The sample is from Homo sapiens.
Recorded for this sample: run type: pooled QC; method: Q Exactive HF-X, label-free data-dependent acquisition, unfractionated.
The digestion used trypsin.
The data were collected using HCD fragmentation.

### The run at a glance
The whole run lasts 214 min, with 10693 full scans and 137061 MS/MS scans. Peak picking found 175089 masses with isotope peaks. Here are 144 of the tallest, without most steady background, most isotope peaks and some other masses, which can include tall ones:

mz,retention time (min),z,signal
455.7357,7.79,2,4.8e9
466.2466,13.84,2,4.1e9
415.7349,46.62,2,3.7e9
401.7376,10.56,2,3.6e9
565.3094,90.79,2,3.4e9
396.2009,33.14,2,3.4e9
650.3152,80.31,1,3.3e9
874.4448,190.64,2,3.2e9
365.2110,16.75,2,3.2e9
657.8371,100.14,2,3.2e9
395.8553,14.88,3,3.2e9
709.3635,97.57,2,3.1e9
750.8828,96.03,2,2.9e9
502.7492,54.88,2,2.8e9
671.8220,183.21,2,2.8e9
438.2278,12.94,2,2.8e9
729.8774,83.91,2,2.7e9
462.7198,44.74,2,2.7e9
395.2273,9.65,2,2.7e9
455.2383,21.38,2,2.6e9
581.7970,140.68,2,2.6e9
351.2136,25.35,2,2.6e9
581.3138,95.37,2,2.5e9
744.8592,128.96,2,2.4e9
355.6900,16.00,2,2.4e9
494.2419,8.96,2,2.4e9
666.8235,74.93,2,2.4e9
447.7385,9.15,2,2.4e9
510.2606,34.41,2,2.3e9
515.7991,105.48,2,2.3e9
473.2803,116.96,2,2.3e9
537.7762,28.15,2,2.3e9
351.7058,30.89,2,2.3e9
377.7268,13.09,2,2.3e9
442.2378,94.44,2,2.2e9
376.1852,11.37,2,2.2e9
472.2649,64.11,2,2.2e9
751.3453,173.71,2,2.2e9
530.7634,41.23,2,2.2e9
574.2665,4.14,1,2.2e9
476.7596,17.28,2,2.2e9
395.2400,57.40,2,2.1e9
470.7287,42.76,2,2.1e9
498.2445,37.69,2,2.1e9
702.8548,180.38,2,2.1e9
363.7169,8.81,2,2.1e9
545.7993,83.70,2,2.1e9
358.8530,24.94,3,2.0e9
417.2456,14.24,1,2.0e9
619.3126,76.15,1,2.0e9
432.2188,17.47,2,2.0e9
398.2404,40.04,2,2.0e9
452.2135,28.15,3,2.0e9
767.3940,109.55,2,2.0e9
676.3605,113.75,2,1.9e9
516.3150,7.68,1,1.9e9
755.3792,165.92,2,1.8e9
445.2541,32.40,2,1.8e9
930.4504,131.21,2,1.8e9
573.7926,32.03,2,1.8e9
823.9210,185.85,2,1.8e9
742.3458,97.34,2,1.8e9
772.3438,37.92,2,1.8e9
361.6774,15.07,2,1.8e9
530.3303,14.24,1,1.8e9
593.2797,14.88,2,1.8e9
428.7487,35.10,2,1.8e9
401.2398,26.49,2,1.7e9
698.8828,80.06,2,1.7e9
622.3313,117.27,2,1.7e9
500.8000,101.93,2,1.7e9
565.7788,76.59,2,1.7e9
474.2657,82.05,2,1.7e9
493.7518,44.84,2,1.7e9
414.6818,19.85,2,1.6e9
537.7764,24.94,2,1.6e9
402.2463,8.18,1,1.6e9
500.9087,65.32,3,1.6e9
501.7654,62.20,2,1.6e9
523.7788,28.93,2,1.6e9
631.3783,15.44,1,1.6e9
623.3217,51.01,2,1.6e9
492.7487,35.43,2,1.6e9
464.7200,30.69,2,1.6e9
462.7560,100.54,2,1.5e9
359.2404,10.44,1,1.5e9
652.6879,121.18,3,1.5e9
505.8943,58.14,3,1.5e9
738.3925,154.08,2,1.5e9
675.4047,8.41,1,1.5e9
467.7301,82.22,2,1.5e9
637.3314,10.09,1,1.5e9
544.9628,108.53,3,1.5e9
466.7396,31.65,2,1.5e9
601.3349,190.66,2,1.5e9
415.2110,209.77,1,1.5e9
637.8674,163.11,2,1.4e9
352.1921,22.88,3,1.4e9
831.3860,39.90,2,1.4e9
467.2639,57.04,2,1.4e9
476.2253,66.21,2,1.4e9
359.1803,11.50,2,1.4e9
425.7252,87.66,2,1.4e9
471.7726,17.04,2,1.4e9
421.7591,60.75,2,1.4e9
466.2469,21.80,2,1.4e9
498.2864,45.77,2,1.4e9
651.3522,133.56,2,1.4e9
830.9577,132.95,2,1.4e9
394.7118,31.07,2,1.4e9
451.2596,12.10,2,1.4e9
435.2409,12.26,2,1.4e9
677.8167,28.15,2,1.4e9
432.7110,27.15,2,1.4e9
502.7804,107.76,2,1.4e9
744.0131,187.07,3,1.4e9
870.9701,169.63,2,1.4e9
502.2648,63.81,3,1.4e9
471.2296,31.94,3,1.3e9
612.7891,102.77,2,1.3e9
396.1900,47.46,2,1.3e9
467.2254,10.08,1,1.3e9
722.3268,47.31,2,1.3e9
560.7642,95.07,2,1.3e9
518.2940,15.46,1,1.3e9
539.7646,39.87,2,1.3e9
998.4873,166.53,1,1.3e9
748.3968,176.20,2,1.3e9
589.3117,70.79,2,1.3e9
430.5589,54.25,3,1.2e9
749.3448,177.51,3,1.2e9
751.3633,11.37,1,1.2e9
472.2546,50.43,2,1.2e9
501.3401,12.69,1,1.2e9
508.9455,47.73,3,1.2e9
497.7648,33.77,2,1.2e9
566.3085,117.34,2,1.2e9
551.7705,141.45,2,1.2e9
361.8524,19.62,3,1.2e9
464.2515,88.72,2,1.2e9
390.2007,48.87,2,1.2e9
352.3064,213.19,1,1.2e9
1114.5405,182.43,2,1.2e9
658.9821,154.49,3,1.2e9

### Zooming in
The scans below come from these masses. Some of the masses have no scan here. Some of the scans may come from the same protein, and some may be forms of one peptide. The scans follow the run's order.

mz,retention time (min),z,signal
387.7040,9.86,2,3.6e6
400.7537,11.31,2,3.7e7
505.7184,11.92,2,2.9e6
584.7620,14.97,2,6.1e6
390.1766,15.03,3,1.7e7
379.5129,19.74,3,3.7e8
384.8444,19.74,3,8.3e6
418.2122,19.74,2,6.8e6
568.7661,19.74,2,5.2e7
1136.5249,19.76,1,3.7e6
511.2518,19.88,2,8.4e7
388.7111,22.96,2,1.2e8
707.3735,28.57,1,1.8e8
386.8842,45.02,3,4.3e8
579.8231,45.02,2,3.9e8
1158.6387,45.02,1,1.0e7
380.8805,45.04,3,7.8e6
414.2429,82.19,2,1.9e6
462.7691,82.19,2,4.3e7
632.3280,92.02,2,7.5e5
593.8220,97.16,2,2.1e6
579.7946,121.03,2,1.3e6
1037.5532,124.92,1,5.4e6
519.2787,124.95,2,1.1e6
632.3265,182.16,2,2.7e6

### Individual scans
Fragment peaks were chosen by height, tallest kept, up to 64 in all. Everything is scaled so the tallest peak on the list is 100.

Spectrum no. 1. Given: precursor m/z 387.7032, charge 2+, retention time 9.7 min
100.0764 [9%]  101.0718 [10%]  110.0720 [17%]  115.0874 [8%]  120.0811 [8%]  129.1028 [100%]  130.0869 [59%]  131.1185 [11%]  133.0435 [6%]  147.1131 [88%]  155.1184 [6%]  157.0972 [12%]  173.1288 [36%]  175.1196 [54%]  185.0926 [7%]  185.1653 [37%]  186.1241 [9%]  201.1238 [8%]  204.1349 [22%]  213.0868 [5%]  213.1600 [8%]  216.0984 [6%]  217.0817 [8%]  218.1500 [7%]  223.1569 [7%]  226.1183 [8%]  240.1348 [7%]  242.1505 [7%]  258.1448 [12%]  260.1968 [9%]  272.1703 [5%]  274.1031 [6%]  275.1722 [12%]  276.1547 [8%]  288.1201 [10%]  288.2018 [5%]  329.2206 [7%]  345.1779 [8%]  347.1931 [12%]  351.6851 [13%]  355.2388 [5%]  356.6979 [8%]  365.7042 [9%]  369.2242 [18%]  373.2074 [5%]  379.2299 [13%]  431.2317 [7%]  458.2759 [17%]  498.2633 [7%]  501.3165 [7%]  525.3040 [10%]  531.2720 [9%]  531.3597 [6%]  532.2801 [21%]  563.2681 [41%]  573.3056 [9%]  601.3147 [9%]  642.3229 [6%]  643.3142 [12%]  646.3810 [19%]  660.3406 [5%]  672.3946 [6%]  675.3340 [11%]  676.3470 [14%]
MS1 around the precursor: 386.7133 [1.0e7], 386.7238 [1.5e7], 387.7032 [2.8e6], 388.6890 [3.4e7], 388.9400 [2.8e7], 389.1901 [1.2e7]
Peak annotations: y1 at 147.11, y2 at 218.15, y3 at 347.19, y7 at 675.33, b2 at 157.10, y1-NH3 at 130.09, y2-NH3 at 201.12, a2 at 129.10
Matches: {"VGAEAEAK": "50%", "VGAVDADK": "45%"}
More than one sequence is compatible with the scan.

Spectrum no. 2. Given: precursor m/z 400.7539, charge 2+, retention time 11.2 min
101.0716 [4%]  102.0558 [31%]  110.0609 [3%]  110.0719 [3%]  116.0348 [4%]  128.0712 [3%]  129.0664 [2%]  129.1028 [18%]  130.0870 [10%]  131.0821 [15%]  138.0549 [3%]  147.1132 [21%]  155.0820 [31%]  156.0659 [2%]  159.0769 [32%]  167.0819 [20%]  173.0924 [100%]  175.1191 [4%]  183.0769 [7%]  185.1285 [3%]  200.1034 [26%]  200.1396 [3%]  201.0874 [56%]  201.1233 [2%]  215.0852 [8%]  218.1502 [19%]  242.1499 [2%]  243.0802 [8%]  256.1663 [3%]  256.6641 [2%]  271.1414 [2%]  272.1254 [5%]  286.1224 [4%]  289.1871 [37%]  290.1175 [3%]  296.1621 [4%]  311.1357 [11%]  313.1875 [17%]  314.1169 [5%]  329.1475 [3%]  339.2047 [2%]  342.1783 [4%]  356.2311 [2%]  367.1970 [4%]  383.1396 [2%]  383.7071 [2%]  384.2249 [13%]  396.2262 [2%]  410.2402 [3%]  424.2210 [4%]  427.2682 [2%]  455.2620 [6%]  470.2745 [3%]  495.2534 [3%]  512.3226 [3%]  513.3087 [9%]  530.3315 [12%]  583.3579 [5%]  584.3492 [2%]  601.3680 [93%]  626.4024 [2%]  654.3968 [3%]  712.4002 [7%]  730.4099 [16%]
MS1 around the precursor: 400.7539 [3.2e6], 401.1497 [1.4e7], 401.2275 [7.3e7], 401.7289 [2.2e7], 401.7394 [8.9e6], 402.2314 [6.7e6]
Peak annotations: y1 at 147.11, y2 at 218.15, y5 at 530.33, y6 at 601.37, b2 at 200.14, b6 at 583.36, b7 at 654.40, y1-H2O at 129.10, y1-NH3 at 130.09, y2-NH3 at 201.12, y4-H2O at 384.22, y5-H2O at 512.32, y5-NH3 at 513.31, y5-H2O^2 at 256.66, a7 at 626.40, internal KSP at 313.19
Matches: {"KAAKSPAK": "35%", "LERLAAK": "15%"}
More than one sequence is compatible with the scan.

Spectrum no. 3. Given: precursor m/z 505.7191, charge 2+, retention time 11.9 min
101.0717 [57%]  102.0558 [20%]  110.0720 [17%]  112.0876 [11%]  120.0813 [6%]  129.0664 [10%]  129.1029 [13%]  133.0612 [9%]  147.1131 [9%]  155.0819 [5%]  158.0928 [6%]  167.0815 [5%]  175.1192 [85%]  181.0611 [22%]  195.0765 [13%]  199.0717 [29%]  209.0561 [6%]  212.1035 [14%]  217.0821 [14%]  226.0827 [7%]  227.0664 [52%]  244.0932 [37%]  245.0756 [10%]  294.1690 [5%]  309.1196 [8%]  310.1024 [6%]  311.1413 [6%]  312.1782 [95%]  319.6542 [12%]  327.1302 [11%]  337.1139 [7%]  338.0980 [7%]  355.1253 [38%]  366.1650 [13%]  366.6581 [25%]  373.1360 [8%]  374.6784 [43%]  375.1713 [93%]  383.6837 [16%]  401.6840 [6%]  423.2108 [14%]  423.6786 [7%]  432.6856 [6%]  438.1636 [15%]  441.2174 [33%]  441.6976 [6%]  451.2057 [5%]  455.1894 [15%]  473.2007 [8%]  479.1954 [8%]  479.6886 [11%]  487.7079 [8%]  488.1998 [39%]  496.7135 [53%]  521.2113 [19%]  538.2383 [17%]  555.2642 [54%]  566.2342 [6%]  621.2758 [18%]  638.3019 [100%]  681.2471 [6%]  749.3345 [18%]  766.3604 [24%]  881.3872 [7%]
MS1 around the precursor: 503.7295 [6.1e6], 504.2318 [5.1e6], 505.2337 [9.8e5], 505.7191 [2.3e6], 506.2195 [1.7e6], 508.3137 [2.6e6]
Peak annotations: y1 at 175.12, y2 at 312.18, y4 at 555.26, b2 at 199.07, b3 at 327.13, y1-NH3 at 158.09, y2-H2O at 294.17, y3-NH3 at 423.21, y4-NH3 at 538.24, y7-H2O at 881.39, b2-H2O at 181.06, b3-H2O at 309.12, b3-NH3 at 310.10, b4-H2O at 438.16, b6-H2O at 681.25, prec-H2O^2 at 496.71, internal QED-H2O at 355.13, internal QED at 373.14, Imm-Q at 101.07, Imm-E at 102.06, Imm-H at 110.07, Imm-R-NH3 at 112.09
Matches: {"[Gln->pyro-Glu]-QSQEDQHR": "99%"}

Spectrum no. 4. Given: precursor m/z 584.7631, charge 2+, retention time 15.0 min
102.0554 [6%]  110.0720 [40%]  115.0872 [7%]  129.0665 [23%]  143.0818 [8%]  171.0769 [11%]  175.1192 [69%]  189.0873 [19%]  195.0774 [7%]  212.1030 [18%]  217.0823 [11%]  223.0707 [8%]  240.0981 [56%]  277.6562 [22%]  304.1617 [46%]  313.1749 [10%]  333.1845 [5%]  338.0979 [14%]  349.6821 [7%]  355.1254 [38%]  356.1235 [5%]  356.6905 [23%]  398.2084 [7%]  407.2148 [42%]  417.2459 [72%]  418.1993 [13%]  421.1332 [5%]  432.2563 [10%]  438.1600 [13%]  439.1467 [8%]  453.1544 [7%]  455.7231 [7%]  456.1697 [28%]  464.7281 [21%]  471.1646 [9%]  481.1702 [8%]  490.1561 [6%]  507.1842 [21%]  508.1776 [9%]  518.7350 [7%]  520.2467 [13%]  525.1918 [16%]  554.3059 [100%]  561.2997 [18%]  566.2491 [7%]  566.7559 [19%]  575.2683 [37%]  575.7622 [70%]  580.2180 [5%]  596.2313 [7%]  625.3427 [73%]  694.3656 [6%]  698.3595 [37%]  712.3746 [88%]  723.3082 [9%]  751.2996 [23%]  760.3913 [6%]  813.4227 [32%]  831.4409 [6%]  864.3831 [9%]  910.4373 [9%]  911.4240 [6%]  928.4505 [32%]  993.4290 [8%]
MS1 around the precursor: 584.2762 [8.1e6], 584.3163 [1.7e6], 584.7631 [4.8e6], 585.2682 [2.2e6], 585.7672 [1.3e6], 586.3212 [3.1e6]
Peak annotations: y1 at 175.12, y3 at 333.18, y4 at 432.26, y5 at 561.30, y6 at 698.36, y6^2 at 349.68, b3 at 471.16, y8-NH3^2 at 518.74, b3-H2O at 453.15, prec-H2O^2 at 575.76, Imm-E at 102.06, Imm-H at 110.07
Matches: {"DW[Dioxidation]HHEVSAR": "85%"}

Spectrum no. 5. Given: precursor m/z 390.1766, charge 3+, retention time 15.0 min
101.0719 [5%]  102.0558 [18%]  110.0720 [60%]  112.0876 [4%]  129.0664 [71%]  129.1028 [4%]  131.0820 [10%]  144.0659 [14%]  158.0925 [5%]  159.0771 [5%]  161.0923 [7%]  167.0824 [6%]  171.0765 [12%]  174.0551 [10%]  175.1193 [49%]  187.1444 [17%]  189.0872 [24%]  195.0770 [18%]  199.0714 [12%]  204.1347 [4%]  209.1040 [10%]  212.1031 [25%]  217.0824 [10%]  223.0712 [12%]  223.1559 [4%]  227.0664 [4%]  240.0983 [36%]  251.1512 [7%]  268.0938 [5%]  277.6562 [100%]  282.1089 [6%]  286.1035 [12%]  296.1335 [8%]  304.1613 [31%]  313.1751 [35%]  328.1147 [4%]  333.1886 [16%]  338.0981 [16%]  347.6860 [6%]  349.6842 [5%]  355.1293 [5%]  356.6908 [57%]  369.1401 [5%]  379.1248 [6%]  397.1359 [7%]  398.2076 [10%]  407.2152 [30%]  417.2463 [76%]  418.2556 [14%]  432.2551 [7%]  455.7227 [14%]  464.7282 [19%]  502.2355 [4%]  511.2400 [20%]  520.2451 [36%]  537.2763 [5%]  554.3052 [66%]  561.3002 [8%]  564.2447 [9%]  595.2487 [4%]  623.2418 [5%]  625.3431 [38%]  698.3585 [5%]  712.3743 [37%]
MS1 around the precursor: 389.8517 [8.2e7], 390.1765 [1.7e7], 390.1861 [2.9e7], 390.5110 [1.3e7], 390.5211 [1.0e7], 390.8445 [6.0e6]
Peak annotations: y1 at 175.12, y3 at 333.19, y4 at 432.26, y5 at 561.30, y6 at 698.36, y6^2 at 349.68, b5^2 at 369.14, y1-NH3 at 158.09, Imm-E at 102.06, Imm-H at 110.07, Imm-R-NH3 at 112.09
Matches: {"DW[Dioxidation]HHEVSAR": "40%"}

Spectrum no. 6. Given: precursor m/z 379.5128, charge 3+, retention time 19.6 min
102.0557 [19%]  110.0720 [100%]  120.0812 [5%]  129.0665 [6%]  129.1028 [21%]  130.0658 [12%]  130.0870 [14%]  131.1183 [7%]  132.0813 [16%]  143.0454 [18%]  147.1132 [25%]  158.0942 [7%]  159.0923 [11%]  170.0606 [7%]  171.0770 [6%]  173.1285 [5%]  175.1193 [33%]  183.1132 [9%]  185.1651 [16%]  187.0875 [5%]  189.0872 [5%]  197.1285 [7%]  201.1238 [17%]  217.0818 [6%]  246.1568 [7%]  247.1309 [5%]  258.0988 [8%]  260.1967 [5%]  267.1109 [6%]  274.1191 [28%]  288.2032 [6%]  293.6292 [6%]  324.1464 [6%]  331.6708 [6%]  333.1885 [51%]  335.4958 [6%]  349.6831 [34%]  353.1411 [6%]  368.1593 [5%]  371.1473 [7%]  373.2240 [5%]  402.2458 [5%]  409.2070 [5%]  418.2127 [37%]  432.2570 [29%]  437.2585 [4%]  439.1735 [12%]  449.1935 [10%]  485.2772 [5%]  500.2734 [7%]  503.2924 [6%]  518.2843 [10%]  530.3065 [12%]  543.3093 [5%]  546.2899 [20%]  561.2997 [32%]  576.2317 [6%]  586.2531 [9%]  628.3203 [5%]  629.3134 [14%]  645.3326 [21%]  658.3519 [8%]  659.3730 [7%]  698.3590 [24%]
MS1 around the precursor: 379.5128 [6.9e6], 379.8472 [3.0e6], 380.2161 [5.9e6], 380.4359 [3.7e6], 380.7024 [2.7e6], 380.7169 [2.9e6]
Relative to scan 4, this peptide measures about 32.00 Da lighter. Recurring here: scan 4's y1, y3, y4, y5, y6 and y6^2. Moved by the same mass: that scan's b3 to 439.17.
Peak annotations: y1 at 175.12, y2 at 246.16, y3 at 333.19, y4 at 432.26, y5 at 561.30, y6 at 698.36, y6^2 at 349.68, y7^2 at 418.21, b3 at 439.17, b4 at 576.23, b5^2 at 353.14, y1-NH3 at 158.09, y7-H2O^2 at 409.21, a2 at 274.12, internal HE at 267.11, internal WH at 324.15, Imm-E at 102.06, Imm-H at 110.07, Imm-W at 159.09
Matches: {"DWHHEVSAR": "99%"}

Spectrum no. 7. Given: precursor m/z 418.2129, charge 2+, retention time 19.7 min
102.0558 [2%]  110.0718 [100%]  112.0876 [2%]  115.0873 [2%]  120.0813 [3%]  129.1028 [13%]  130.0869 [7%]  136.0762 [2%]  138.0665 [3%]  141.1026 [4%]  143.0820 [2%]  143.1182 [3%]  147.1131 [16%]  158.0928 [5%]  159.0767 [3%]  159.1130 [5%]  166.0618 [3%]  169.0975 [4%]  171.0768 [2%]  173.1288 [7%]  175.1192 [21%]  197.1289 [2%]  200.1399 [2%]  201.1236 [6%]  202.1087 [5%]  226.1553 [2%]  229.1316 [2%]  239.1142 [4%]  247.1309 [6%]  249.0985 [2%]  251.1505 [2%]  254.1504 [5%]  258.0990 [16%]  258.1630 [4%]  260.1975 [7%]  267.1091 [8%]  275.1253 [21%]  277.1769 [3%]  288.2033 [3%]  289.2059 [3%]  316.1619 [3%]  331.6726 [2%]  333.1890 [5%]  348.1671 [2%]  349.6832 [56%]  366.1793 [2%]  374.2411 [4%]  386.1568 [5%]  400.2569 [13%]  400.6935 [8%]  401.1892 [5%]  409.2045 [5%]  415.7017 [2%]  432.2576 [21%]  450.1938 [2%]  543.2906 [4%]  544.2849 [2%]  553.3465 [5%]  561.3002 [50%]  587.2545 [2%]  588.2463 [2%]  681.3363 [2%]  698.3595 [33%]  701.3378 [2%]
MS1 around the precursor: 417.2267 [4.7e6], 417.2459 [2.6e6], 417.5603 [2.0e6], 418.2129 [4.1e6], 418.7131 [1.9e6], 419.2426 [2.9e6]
Relative to scan 6, this peptide measures about 301.11 Da lighter. The two peak together, so the shorter may have broken off the longer in the ion source. Shared peaks include scan 6's y1, y3, y4, y5, y6 and y6^2. Moved by the same mass: scan 6's b4 to 275.13 (b2 here).
Peak annotations: y1 at 175.12, y3 at 333.19, y4 at 432.26, y5 at 561.30, y6 at 698.36, y6^2 at 349.68, b2 at 275.13, y1-NH3 at 158.09, y2-NH3 at 229.13, y3-NH3 at 316.16, y5-H2O at 543.29, y6-NH3 at 681.34, b3-H2O at 386.16, a2 at 247.13, prec-H2O^2 at 409.20, internal SA at 159.08, internal HE-CO at 239.11, internal HE-H2O at 249.10, internal HE at 267.11, internal HEV-H2O at 348.17, internal HEV at 366.18, Imm-E at 102.06, Imm-H at 110.07, Imm-R-NH3 at 112.09
Matches: {"HHEVSAR": "99%"}

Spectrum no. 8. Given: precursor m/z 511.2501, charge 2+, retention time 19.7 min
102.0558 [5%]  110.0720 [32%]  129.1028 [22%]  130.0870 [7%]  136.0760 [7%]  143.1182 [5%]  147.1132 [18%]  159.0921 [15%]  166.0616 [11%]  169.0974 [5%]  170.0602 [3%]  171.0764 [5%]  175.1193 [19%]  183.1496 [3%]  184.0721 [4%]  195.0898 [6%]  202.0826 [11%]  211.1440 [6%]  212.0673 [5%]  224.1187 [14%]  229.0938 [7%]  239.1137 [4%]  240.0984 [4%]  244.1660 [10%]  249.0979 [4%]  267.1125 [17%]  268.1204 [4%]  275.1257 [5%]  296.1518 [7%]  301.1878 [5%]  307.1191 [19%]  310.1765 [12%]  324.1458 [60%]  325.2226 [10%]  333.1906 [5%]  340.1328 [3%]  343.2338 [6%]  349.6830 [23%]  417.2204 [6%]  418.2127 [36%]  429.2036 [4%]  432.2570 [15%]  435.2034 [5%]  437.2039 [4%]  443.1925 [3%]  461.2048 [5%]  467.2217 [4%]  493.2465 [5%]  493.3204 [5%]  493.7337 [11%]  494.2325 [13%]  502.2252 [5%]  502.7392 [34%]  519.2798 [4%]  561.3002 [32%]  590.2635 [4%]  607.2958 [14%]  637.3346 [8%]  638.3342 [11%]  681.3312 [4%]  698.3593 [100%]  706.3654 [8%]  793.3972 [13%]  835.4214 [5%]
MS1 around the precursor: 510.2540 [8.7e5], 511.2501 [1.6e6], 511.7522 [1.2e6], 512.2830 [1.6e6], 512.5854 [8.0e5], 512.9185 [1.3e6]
Against scan 6, this peptide measures about 115.03 Da lighter. Recurring here: that scan's y1, y3, y4, y5, y6, y6^2 and y7^2. Moved by the same mass: that scan's b3 to 324.15 (b2 here), b4 to 461.20 (b3 here).
Peak annotations: y1 at 175.12, y3 at 333.19, y4 at 432.26, y5 at 561.30, y6 at 698.36, y6^2 at 349.68, y7 at 835.42, y7^2 at 418.21, b2 at 324.15, b3 at 461.20, y6-NH3 at 681.33, b3-H2O at 443.19, a2 at 296.15, prec-NH3^2 at 502.74, internal HH at 275.13, Imm-E at 102.06, Imm-H at 110.07, Imm-W at 159.09
Matches: {"WHHEVSAR": "99%"}

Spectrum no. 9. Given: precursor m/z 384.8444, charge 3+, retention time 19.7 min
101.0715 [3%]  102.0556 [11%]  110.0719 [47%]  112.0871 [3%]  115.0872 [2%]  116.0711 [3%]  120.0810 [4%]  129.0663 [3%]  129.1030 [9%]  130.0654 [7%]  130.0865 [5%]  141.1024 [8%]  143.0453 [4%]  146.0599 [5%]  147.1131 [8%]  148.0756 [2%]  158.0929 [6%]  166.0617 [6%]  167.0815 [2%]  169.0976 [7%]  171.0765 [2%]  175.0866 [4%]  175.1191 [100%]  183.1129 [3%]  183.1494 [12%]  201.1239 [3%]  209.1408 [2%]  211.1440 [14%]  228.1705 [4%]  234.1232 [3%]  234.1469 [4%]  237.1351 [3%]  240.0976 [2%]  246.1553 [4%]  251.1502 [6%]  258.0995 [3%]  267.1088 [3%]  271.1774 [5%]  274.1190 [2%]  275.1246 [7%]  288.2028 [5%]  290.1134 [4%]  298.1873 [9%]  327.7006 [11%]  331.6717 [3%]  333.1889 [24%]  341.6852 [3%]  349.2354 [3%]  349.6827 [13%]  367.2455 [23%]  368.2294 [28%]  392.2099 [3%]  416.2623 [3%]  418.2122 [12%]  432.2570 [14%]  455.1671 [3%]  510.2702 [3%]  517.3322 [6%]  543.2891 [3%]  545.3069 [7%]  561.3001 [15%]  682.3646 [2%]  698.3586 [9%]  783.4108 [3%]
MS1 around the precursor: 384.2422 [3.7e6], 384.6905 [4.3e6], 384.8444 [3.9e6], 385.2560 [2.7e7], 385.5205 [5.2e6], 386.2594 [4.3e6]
Against scan 6, this peptide measures about 15.99 Da heavier. The peaks in common include that scan's y1, y2, y3, y4, y5, y6, y6^2 and y7^2. Moved by the same mass: scan 6's b3 to 455.17.
Peak annotations: y1 at 175.12, y2 at 246.16, y3 at 333.19, y4 at 432.26, y5 at 561.30, y6 at 698.36, y6^2 at 349.68, y7^2 at 418.21, b3 at 455.17, y1-NH3 at 158.09, y5-H2O at 543.29, a2 at 290.11, internal HE at 267.11, internal HH at 275.12, Imm-E at 102.06, Imm-H at 110.07, Imm-R-NH3 at 112.09
Matches: {"DW[Oxidation]HHEVSAR": "70%"}

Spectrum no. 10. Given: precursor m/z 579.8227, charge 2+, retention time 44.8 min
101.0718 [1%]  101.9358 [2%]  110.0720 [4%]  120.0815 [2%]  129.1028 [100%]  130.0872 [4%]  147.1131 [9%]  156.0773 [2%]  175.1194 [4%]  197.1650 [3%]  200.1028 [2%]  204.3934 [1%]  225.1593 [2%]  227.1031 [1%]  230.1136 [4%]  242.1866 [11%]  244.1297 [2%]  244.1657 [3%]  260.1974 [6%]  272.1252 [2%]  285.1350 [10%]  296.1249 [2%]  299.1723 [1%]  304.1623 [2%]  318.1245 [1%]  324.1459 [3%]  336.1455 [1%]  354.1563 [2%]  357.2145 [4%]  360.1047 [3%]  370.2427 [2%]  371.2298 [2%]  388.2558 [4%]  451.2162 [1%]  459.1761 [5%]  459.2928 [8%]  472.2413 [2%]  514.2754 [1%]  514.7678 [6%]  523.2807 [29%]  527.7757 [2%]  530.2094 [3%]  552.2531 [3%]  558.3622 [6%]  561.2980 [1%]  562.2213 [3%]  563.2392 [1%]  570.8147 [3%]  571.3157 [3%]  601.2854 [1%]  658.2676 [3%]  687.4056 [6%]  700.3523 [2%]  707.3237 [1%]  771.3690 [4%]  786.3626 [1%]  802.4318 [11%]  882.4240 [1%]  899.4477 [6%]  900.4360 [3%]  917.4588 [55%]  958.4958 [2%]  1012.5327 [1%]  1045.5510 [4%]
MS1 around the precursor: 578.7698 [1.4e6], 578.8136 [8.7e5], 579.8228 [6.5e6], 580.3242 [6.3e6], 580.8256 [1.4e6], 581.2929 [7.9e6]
Peak annotations: y1 at 147.11, y2 at 260.20, y3 at 388.26, y4 at 459.29, y5 at 558.36, y6 at 687.41, y7 at 802.43, y8 at 917.46, y9 at 1045.55, y9^2 at 523.28, b2 at 242.19, b3 at 357.21, b4 at 472.24, b5 at 601.29, b6 at 700.35, b8 at 899.45, b9 at 1012.53, y1-H2O at 129.10, y1-NH3 at 130.09, y3-H2O at 370.24, y3-NH3 at 371.23, y8-NH3 at 900.44, y9-H2O^2 at 514.28, y9-NH3^2 at 514.77, b2-NH3 at 225.16, b8-NH3 at 882.42, prec-H2O^2 at 570.81, internal AQ at 200.10, internal KD at 244.13, internal VAQ at 299.17, internal DDE at 360.10, internal DDEV at 459.18, Imm-Q at 101.07, prec-H2O^2 13C at 571.32
Matches: {"LKDDEVAQLK": "99%"}

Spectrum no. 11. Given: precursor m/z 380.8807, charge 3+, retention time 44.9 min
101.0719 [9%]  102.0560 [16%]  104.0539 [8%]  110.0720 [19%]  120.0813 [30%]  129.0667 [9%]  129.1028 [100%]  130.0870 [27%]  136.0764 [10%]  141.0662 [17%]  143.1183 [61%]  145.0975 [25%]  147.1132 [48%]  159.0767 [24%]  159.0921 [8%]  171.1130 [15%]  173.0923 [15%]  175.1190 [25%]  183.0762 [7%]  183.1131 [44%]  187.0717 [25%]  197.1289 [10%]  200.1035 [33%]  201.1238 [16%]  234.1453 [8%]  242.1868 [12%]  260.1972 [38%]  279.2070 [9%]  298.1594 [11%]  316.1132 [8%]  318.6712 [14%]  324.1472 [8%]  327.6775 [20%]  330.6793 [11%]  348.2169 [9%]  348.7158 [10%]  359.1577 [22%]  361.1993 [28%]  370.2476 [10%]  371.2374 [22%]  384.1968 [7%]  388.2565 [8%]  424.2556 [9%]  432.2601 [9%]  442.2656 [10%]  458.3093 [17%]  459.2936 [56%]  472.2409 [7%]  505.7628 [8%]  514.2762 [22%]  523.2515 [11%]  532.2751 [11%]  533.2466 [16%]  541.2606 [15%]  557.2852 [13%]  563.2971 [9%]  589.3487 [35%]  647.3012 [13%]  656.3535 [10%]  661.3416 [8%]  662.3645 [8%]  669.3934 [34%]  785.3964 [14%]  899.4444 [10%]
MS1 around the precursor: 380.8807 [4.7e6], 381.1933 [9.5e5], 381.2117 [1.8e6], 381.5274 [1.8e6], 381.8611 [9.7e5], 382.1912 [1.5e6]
Relative to scan 10, this peptide measures about 18.01 Da lighter. Shared peaks include that scan's b2, b4, y1, y2, y3 and y4. Shifted by that mass, divided by the ion's charge: that scan's y6 to 669.39, y8 to 899.44, y9^2 to 514.28.
Peak annotations: y1 at 147.11, y2 at 260.20, y3 at 388.26, y4 at 459.29, y6 at 669.39, y8 at 899.44, y9^2 at 514.28, b2 at 242.19, b4 at 472.24, y1-H2O at 129.10, y1-NH3 at 130.09, y3-H2O at 370.25, y4-NH3 at 442.27, y7-NH3^2 at 384.20, y9-NH3^2 at 505.76, internal KDD at 359.16, Imm-Q at 101.07
Matches: {"LKDDE[Dehydrated]VAQLK": "70%", "LKD[Dehydrated]DEVAQLK": "10%", "LKDD[Dehydrated]EVAQLK": "10%"}
Localization is not certain.

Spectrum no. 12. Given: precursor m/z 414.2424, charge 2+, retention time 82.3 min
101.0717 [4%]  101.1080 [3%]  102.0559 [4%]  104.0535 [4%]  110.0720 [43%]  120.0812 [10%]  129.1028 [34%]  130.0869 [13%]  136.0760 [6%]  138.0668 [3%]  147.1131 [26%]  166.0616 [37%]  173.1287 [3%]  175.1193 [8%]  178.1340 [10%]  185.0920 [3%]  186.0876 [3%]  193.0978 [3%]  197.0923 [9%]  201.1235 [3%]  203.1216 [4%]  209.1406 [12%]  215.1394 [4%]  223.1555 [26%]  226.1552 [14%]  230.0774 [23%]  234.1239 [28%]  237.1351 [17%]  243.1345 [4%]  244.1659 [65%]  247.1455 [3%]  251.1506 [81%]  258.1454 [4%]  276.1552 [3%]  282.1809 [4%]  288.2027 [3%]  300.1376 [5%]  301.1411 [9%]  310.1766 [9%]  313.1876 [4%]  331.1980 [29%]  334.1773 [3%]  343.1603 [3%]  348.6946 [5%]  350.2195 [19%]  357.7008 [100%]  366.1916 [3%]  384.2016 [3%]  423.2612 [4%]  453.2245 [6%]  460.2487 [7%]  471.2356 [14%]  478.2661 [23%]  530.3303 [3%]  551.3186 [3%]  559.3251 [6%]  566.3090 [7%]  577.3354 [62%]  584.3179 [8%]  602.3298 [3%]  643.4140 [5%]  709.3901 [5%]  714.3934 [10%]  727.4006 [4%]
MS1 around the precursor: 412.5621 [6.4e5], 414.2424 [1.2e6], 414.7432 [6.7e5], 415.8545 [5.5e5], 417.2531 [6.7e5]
Peak annotations: y1 at 147.11, y2 at 244.17, y3 at 331.20, y4 at 478.27, y5 at 577.34, y6 at 714.39, y6^2 at 357.70, b2 at 251.15, b3 at 350.22, b5 at 584.32, y1-H2O at 129.10, y1-NH3 at 130.09, y2-H2O at 226.16, y3-H2O at 313.19, y5-H2O at 559.33, y6-H2O^2 at 348.69, b5-H2O at 566.31, a2 at 223.16, internal SP at 185.09, internal HV-CO at 209.14, internal HV at 237.14, internal VF at 247.15, internal VFS at 334.18, internal HVF at 384.20, internal HVFS at 471.24, Imm-K at 101.11, Imm-H at 110.07, Imm-F at 120.08
Matches: {"LHVFSPK": "99%"}

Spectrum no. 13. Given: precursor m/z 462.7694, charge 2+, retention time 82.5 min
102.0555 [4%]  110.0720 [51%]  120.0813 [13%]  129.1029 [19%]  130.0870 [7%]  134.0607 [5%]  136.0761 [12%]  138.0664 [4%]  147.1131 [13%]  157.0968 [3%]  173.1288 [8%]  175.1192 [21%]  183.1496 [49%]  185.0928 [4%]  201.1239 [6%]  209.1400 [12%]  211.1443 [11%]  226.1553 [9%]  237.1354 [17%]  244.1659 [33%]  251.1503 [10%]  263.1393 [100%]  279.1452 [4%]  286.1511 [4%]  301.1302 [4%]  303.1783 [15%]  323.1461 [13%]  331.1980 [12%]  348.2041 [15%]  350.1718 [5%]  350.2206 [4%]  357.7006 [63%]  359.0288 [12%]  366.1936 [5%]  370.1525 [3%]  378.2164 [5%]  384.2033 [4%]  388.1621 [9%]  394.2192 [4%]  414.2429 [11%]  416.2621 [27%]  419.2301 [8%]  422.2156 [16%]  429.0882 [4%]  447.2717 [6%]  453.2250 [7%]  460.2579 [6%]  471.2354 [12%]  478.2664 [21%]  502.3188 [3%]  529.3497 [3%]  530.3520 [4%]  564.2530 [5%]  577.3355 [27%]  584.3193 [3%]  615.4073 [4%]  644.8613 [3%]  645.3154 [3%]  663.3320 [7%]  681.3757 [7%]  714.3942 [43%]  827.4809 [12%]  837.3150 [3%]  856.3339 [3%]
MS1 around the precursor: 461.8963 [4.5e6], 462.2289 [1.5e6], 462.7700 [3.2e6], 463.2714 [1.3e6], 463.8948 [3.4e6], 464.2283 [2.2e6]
Compared with scan 12, this peptide measures about 97.05 Da heavier. The two peak together, so the shorter may have broken off the longer in the ion source. Recurring here: that scan's y1, y2, y3, y4, y5, y6 and y6^2. Shifted by that mass: scan 12's b2 to 348.20 (b3 here), b3 to 447.27 (b4 here), b5 to 681.38 (b6 here).
Peak annotations: y1 at 147.11, y2 at 244.17, y3 at 331.20, y4 at 478.27, y5 at 577.34, y6 at 714.39, y6^2 at 357.70, y7 at 827.48, y7^2 at 414.24, b2 at 211.14, b3 at 348.20, b4 at 447.27, b6 at 681.38, y1-H2O at 129.10, y1-NH3 at 130.09, y2-H2O at 226.16, y4-H2O at 460.26, a2 at 183.15, internal SP-CO at 157.10, internal SP at 185.09, internal HV-CO at 209.14, internal HV at 237.14, internal LH at 251.15, internal LHV at 350.22, internal HVF at 384.20, internal HVFS at 471.24, Imm-H at 110.07, Imm-F at 120.08
Matches: {"PLHVFSPK": "99%"}

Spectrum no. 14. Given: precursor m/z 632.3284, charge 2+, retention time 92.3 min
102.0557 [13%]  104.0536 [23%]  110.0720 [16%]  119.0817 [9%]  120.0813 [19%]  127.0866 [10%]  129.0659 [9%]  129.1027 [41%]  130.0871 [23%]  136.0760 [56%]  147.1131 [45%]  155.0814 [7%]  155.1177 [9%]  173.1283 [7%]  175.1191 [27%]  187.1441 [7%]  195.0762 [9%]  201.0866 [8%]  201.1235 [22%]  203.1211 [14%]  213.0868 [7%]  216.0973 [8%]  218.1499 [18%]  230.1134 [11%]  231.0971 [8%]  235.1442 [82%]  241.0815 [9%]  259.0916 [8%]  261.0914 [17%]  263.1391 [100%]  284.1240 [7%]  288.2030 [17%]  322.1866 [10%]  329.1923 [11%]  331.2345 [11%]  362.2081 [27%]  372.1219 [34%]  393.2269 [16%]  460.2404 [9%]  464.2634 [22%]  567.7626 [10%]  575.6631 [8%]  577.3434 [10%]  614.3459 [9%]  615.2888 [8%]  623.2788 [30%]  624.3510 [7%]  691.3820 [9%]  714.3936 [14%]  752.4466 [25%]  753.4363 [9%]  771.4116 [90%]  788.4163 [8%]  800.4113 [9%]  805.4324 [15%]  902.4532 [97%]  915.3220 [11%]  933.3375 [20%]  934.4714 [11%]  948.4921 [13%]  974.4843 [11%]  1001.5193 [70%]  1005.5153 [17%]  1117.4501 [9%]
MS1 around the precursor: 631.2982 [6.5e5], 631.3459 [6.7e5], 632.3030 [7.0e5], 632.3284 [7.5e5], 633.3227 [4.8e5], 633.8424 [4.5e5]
Peak annotations: y1 at 175.12, y3 at 329.19, y7 at 714.39, y8 at 771.41, y9 at 902.45, y10 at 1001.52, b2 at 263.14, b3 at 362.21, b10-H2O at 974.48, a2 at 235.14, internal GP-CO at 127.09, internal GP at 155.08, internal SQ at 216.10, Imm-M at 104.05, Imm-Y at 136.08
Matches: {"VYVMGGSQLGPR": "99%"}

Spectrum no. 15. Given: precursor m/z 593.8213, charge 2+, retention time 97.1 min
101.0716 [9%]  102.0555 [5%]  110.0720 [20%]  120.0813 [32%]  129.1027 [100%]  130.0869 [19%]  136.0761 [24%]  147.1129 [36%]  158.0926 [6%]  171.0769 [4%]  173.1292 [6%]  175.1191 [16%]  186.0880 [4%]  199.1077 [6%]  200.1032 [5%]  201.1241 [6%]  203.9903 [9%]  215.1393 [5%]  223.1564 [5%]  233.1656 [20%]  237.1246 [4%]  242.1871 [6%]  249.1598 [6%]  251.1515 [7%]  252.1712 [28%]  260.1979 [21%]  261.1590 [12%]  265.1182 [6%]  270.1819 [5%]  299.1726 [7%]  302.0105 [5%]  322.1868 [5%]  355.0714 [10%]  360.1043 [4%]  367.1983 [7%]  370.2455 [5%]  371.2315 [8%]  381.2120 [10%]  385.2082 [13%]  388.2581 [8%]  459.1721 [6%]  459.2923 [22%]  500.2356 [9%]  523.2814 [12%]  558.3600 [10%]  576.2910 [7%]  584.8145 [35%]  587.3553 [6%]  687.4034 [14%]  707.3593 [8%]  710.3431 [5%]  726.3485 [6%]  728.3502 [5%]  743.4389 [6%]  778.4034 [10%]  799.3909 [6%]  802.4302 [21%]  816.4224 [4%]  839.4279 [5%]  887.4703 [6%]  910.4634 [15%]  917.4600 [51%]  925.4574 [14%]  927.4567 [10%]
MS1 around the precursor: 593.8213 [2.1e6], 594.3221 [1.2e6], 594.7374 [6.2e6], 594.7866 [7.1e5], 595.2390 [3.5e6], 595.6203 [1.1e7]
Relative to scan 10, this peptide measures about 28.00 Da heavier. Shared peaks include scan 10's y2, y3, y4, y5, y6, y7, y8 and y9^2. Moved by the same mass: that scan's b2 to 270.18, b3 to 385.21, b4 to 500.24, b6 to 728.35, b8 to 927.46.
Peak annotations: y1 at 147.11, y2 at 260.20, y3 at 388.26, y4 at 459.29, y5 at 558.36, y6 at 687.40, y7 at 802.43, y8 at 917.46, y9^2 at 523.28, b2 at 270.18, b3 at 385.21, b4 at 500.24, b6 at 728.35, b7 at 799.39, b8 at 927.46, y1-H2O at 129.10, y1-NH3 at 130.09, y3-H2O at 370.25, y3-NH3 at 371.23, b2-H2O at 252.17, b3-H2O at 367.20, b6-H2O at 710.34, a2 at 242.19, prec-H2O^2 at 584.81, internal AQ at 200.10, internal VAQ at 299.17, internal DDE at 360.10, internal DDEV at 459.17, Imm-Q at 101.07, Imm-E at 102.06
Matches: {"[Formyl]-LKDDEVAQLK": "90%"}

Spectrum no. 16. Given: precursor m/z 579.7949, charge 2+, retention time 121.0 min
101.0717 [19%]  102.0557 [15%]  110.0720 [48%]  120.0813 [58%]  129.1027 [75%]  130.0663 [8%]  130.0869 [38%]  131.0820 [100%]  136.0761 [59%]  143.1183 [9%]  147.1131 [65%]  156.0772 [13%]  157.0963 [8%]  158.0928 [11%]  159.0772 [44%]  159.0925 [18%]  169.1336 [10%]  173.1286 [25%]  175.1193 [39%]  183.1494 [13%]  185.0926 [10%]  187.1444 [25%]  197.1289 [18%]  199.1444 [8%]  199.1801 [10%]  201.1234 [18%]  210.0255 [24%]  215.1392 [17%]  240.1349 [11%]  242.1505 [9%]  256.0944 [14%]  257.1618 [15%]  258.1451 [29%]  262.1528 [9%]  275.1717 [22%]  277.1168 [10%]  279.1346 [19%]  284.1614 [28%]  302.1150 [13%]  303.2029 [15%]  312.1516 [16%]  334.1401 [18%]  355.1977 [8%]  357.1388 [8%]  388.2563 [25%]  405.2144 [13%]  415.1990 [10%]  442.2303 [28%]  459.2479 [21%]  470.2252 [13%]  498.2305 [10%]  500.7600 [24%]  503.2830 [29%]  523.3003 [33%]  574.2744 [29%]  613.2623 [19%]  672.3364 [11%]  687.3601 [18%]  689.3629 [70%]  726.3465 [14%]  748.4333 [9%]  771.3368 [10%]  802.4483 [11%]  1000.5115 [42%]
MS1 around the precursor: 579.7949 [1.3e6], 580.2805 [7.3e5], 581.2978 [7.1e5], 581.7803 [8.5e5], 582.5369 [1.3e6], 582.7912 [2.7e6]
Peak annotations: y1 at 147.11, y2 at 275.17, y3 at 388.26, y4 at 503.28, y5 at 689.36, y6 at 802.45, y8 at 1000.51, y8^2 at 500.76, b2 at 159.08, b3 at 256.09, b4 at 357.14, b5 at 470.23, b7 at 771.34, y1-H2O at 129.10, y1-NH3 at 130.09, y2-H2O at 257.16, y2-NH3 at 258.15, y5-NH3 at 672.34, a2 at 131.08, a5 at 442.23, internal LWD at 415.20, Imm-Q at 101.07, Imm-W at 159.09
Matches: {"SAD[Dehydrated]TLWDIQK": "75%", "SADT[Dehydrated]LWDIQK": "10%"}
Localization is not certain.

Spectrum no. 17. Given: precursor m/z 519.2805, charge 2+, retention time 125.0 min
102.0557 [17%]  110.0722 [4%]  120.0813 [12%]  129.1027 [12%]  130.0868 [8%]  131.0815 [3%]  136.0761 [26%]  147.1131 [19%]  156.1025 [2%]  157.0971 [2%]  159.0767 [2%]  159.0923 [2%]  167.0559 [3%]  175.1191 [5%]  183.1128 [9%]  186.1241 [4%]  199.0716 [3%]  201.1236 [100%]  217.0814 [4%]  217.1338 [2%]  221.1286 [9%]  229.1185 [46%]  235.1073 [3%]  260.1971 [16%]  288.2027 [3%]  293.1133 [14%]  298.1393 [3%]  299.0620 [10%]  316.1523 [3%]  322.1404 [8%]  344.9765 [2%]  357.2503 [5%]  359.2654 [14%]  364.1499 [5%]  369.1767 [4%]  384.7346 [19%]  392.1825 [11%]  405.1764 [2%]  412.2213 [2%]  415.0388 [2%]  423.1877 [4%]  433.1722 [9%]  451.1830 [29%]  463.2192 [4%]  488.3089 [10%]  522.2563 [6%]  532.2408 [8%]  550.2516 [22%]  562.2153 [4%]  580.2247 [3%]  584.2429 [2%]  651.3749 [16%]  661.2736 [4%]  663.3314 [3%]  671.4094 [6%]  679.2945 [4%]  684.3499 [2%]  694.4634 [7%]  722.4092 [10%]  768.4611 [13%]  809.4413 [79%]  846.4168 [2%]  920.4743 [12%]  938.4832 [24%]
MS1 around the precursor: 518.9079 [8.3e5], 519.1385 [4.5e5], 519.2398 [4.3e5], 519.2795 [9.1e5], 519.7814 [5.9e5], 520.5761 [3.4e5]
Peak annotations: y1 at 147.11, y2 at 260.20, y3 at 359.27, y4 at 488.31, y5 at 651.37, y6 at 722.41, y7 at 809.44, y8 at 938.48, b2 at 229.12, b3 at 316.15, b5 at 550.25, b6 at 679.29, y1-H2O at 129.10, y1-NH3 at 130.09, y8-H2O at 920.47, b3-H2O at 298.14, b4-H2O at 369.18, b5-H2O at 532.24, a2 at 201.12, a5 at 522.26, internal SA-CO at 131.08, internal SA at 159.08, internal ES-H2O at 199.07, internal ES at 217.08, internal AY at 235.11, internal YE at 293.11, internal SAY at 322.14, internal AYE at 364.15, internal YEV at 392.18, internal ESAY at 451.18, internal AYEV at 463.22, Imm-E at 102.06, Imm-Y at 136.08
Matches: {"VESAYEVIK": "99%"}

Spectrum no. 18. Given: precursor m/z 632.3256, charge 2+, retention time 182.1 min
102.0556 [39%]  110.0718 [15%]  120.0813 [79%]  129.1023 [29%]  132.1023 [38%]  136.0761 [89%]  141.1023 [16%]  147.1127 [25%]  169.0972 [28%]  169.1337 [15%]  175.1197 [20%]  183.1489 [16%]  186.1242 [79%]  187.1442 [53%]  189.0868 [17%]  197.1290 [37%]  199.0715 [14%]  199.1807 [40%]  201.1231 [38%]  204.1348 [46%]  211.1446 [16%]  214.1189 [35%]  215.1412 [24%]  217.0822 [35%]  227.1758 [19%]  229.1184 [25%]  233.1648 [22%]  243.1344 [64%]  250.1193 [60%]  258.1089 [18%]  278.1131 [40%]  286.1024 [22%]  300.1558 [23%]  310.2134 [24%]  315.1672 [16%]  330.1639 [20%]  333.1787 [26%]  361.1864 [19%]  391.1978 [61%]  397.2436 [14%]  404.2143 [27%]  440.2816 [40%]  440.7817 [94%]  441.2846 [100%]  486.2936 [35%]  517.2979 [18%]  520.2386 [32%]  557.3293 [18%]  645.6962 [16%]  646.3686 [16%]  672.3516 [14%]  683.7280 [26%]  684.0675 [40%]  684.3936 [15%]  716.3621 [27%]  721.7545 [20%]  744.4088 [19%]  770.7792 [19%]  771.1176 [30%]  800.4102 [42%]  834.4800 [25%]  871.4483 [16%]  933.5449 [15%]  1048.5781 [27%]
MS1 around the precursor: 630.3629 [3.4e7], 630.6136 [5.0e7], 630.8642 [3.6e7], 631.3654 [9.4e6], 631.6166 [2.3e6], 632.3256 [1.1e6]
Peak annotations: y1 at 132.10, y7 at 744.41, b2 at 278.11, b3 at 391.20, b4 at 520.24, b6 at 716.36, y2-H2O at 243.13, y3-H2O at 330.16, a2 at 250.12, internal PVL at 310.21, internal PVLS at 397.24, Imm-E at 102.06, Imm-Y at 136.08
Matches: {"NYLEPVLSSEL": "99%"}

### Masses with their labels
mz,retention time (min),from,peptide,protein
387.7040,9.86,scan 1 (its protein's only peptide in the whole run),VGAEAEAK (only a guess),"PRX, if the peptide is right (rests on one peptide)"
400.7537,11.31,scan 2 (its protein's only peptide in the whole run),KAAKSPAK (only a guess),"H1-3, if the peptide is right (rests on one peptide)"
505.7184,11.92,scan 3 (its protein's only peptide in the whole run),[Gln->pyro-Glu]-QSQEDQHR,NGDN (rests on one peptide)
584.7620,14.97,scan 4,DW[Dioxidation]HHEVSAR,PDLIM5 (or a close relative)
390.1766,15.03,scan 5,DW[Dioxidation]HHEVSAR (only a guess),"PDLIM5 (or a close relative), if the peptide is right"
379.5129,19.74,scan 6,DWHHEVSAR,PDLIM5 (or a close relative)
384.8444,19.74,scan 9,DW[Oxidation]HHEVSAR (uncertain),"PDLIM5 (or a close relative), if the peptide is right"
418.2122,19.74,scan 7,HHEVSAR,PDLIM5 (or a close relative)
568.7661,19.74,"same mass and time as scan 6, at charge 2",DWHHEVSAR,PDLIM5 (or a close relative)
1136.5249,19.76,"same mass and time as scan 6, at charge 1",DWHHEVSAR,PDLIM5 (or a close relative)
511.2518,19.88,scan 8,WHHEVSAR,PDLIM5 (or a close relative)
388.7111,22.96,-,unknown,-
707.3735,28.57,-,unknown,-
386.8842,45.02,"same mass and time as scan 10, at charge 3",LKDDEVAQLK,LDHB
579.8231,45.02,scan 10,LKDDEVAQLK,LDHB
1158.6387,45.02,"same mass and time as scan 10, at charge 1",LKDDEVAQLK,LDHB
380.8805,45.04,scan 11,LKDDE[Dehydrated]VAQLK (site uncertain),LDHB
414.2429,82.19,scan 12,LHVFSPK,PDLIM5 (or a close relative)
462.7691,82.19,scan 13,PLHVFSPK,PDLIM5 (or a close relative)
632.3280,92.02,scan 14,VYVMGGSQLGPR,KLHL31
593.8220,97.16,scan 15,[Formyl]-LKDDEVAQLK,LDHB
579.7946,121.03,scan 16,SAD[Dehydrated]TLWDIQK (site uncertain),LDHB
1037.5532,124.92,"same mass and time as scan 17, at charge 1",VESAYEVIK,LDHB (or a close relative)
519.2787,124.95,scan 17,VESAYEVIK,LDHB (or a close relative)
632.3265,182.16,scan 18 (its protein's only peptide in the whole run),NYLEPVLSSEL,ATP2A2 (rests on one peptide)

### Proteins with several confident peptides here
- Scans 4, 6, 7, 8, 12 and 13: 5 peptides of Isoform 2 of PDZ and LIM domain protein 5 (PDLIM5, Q96HC4-2). These scans cover residues 208-215 and 221-229 of its 234 residues. Each could also come from a close relative. Scans 5 and 9 may belong here too.
- Scans 10, 11, 15, 16 and 17: 3 peptides of L-lactate dehydrogenase B chain (LDHB, P07195). These scans cover residues 236-244, 309-318 and 320-329 of its 334 residues. 1 of the peptides could also come from a close relative.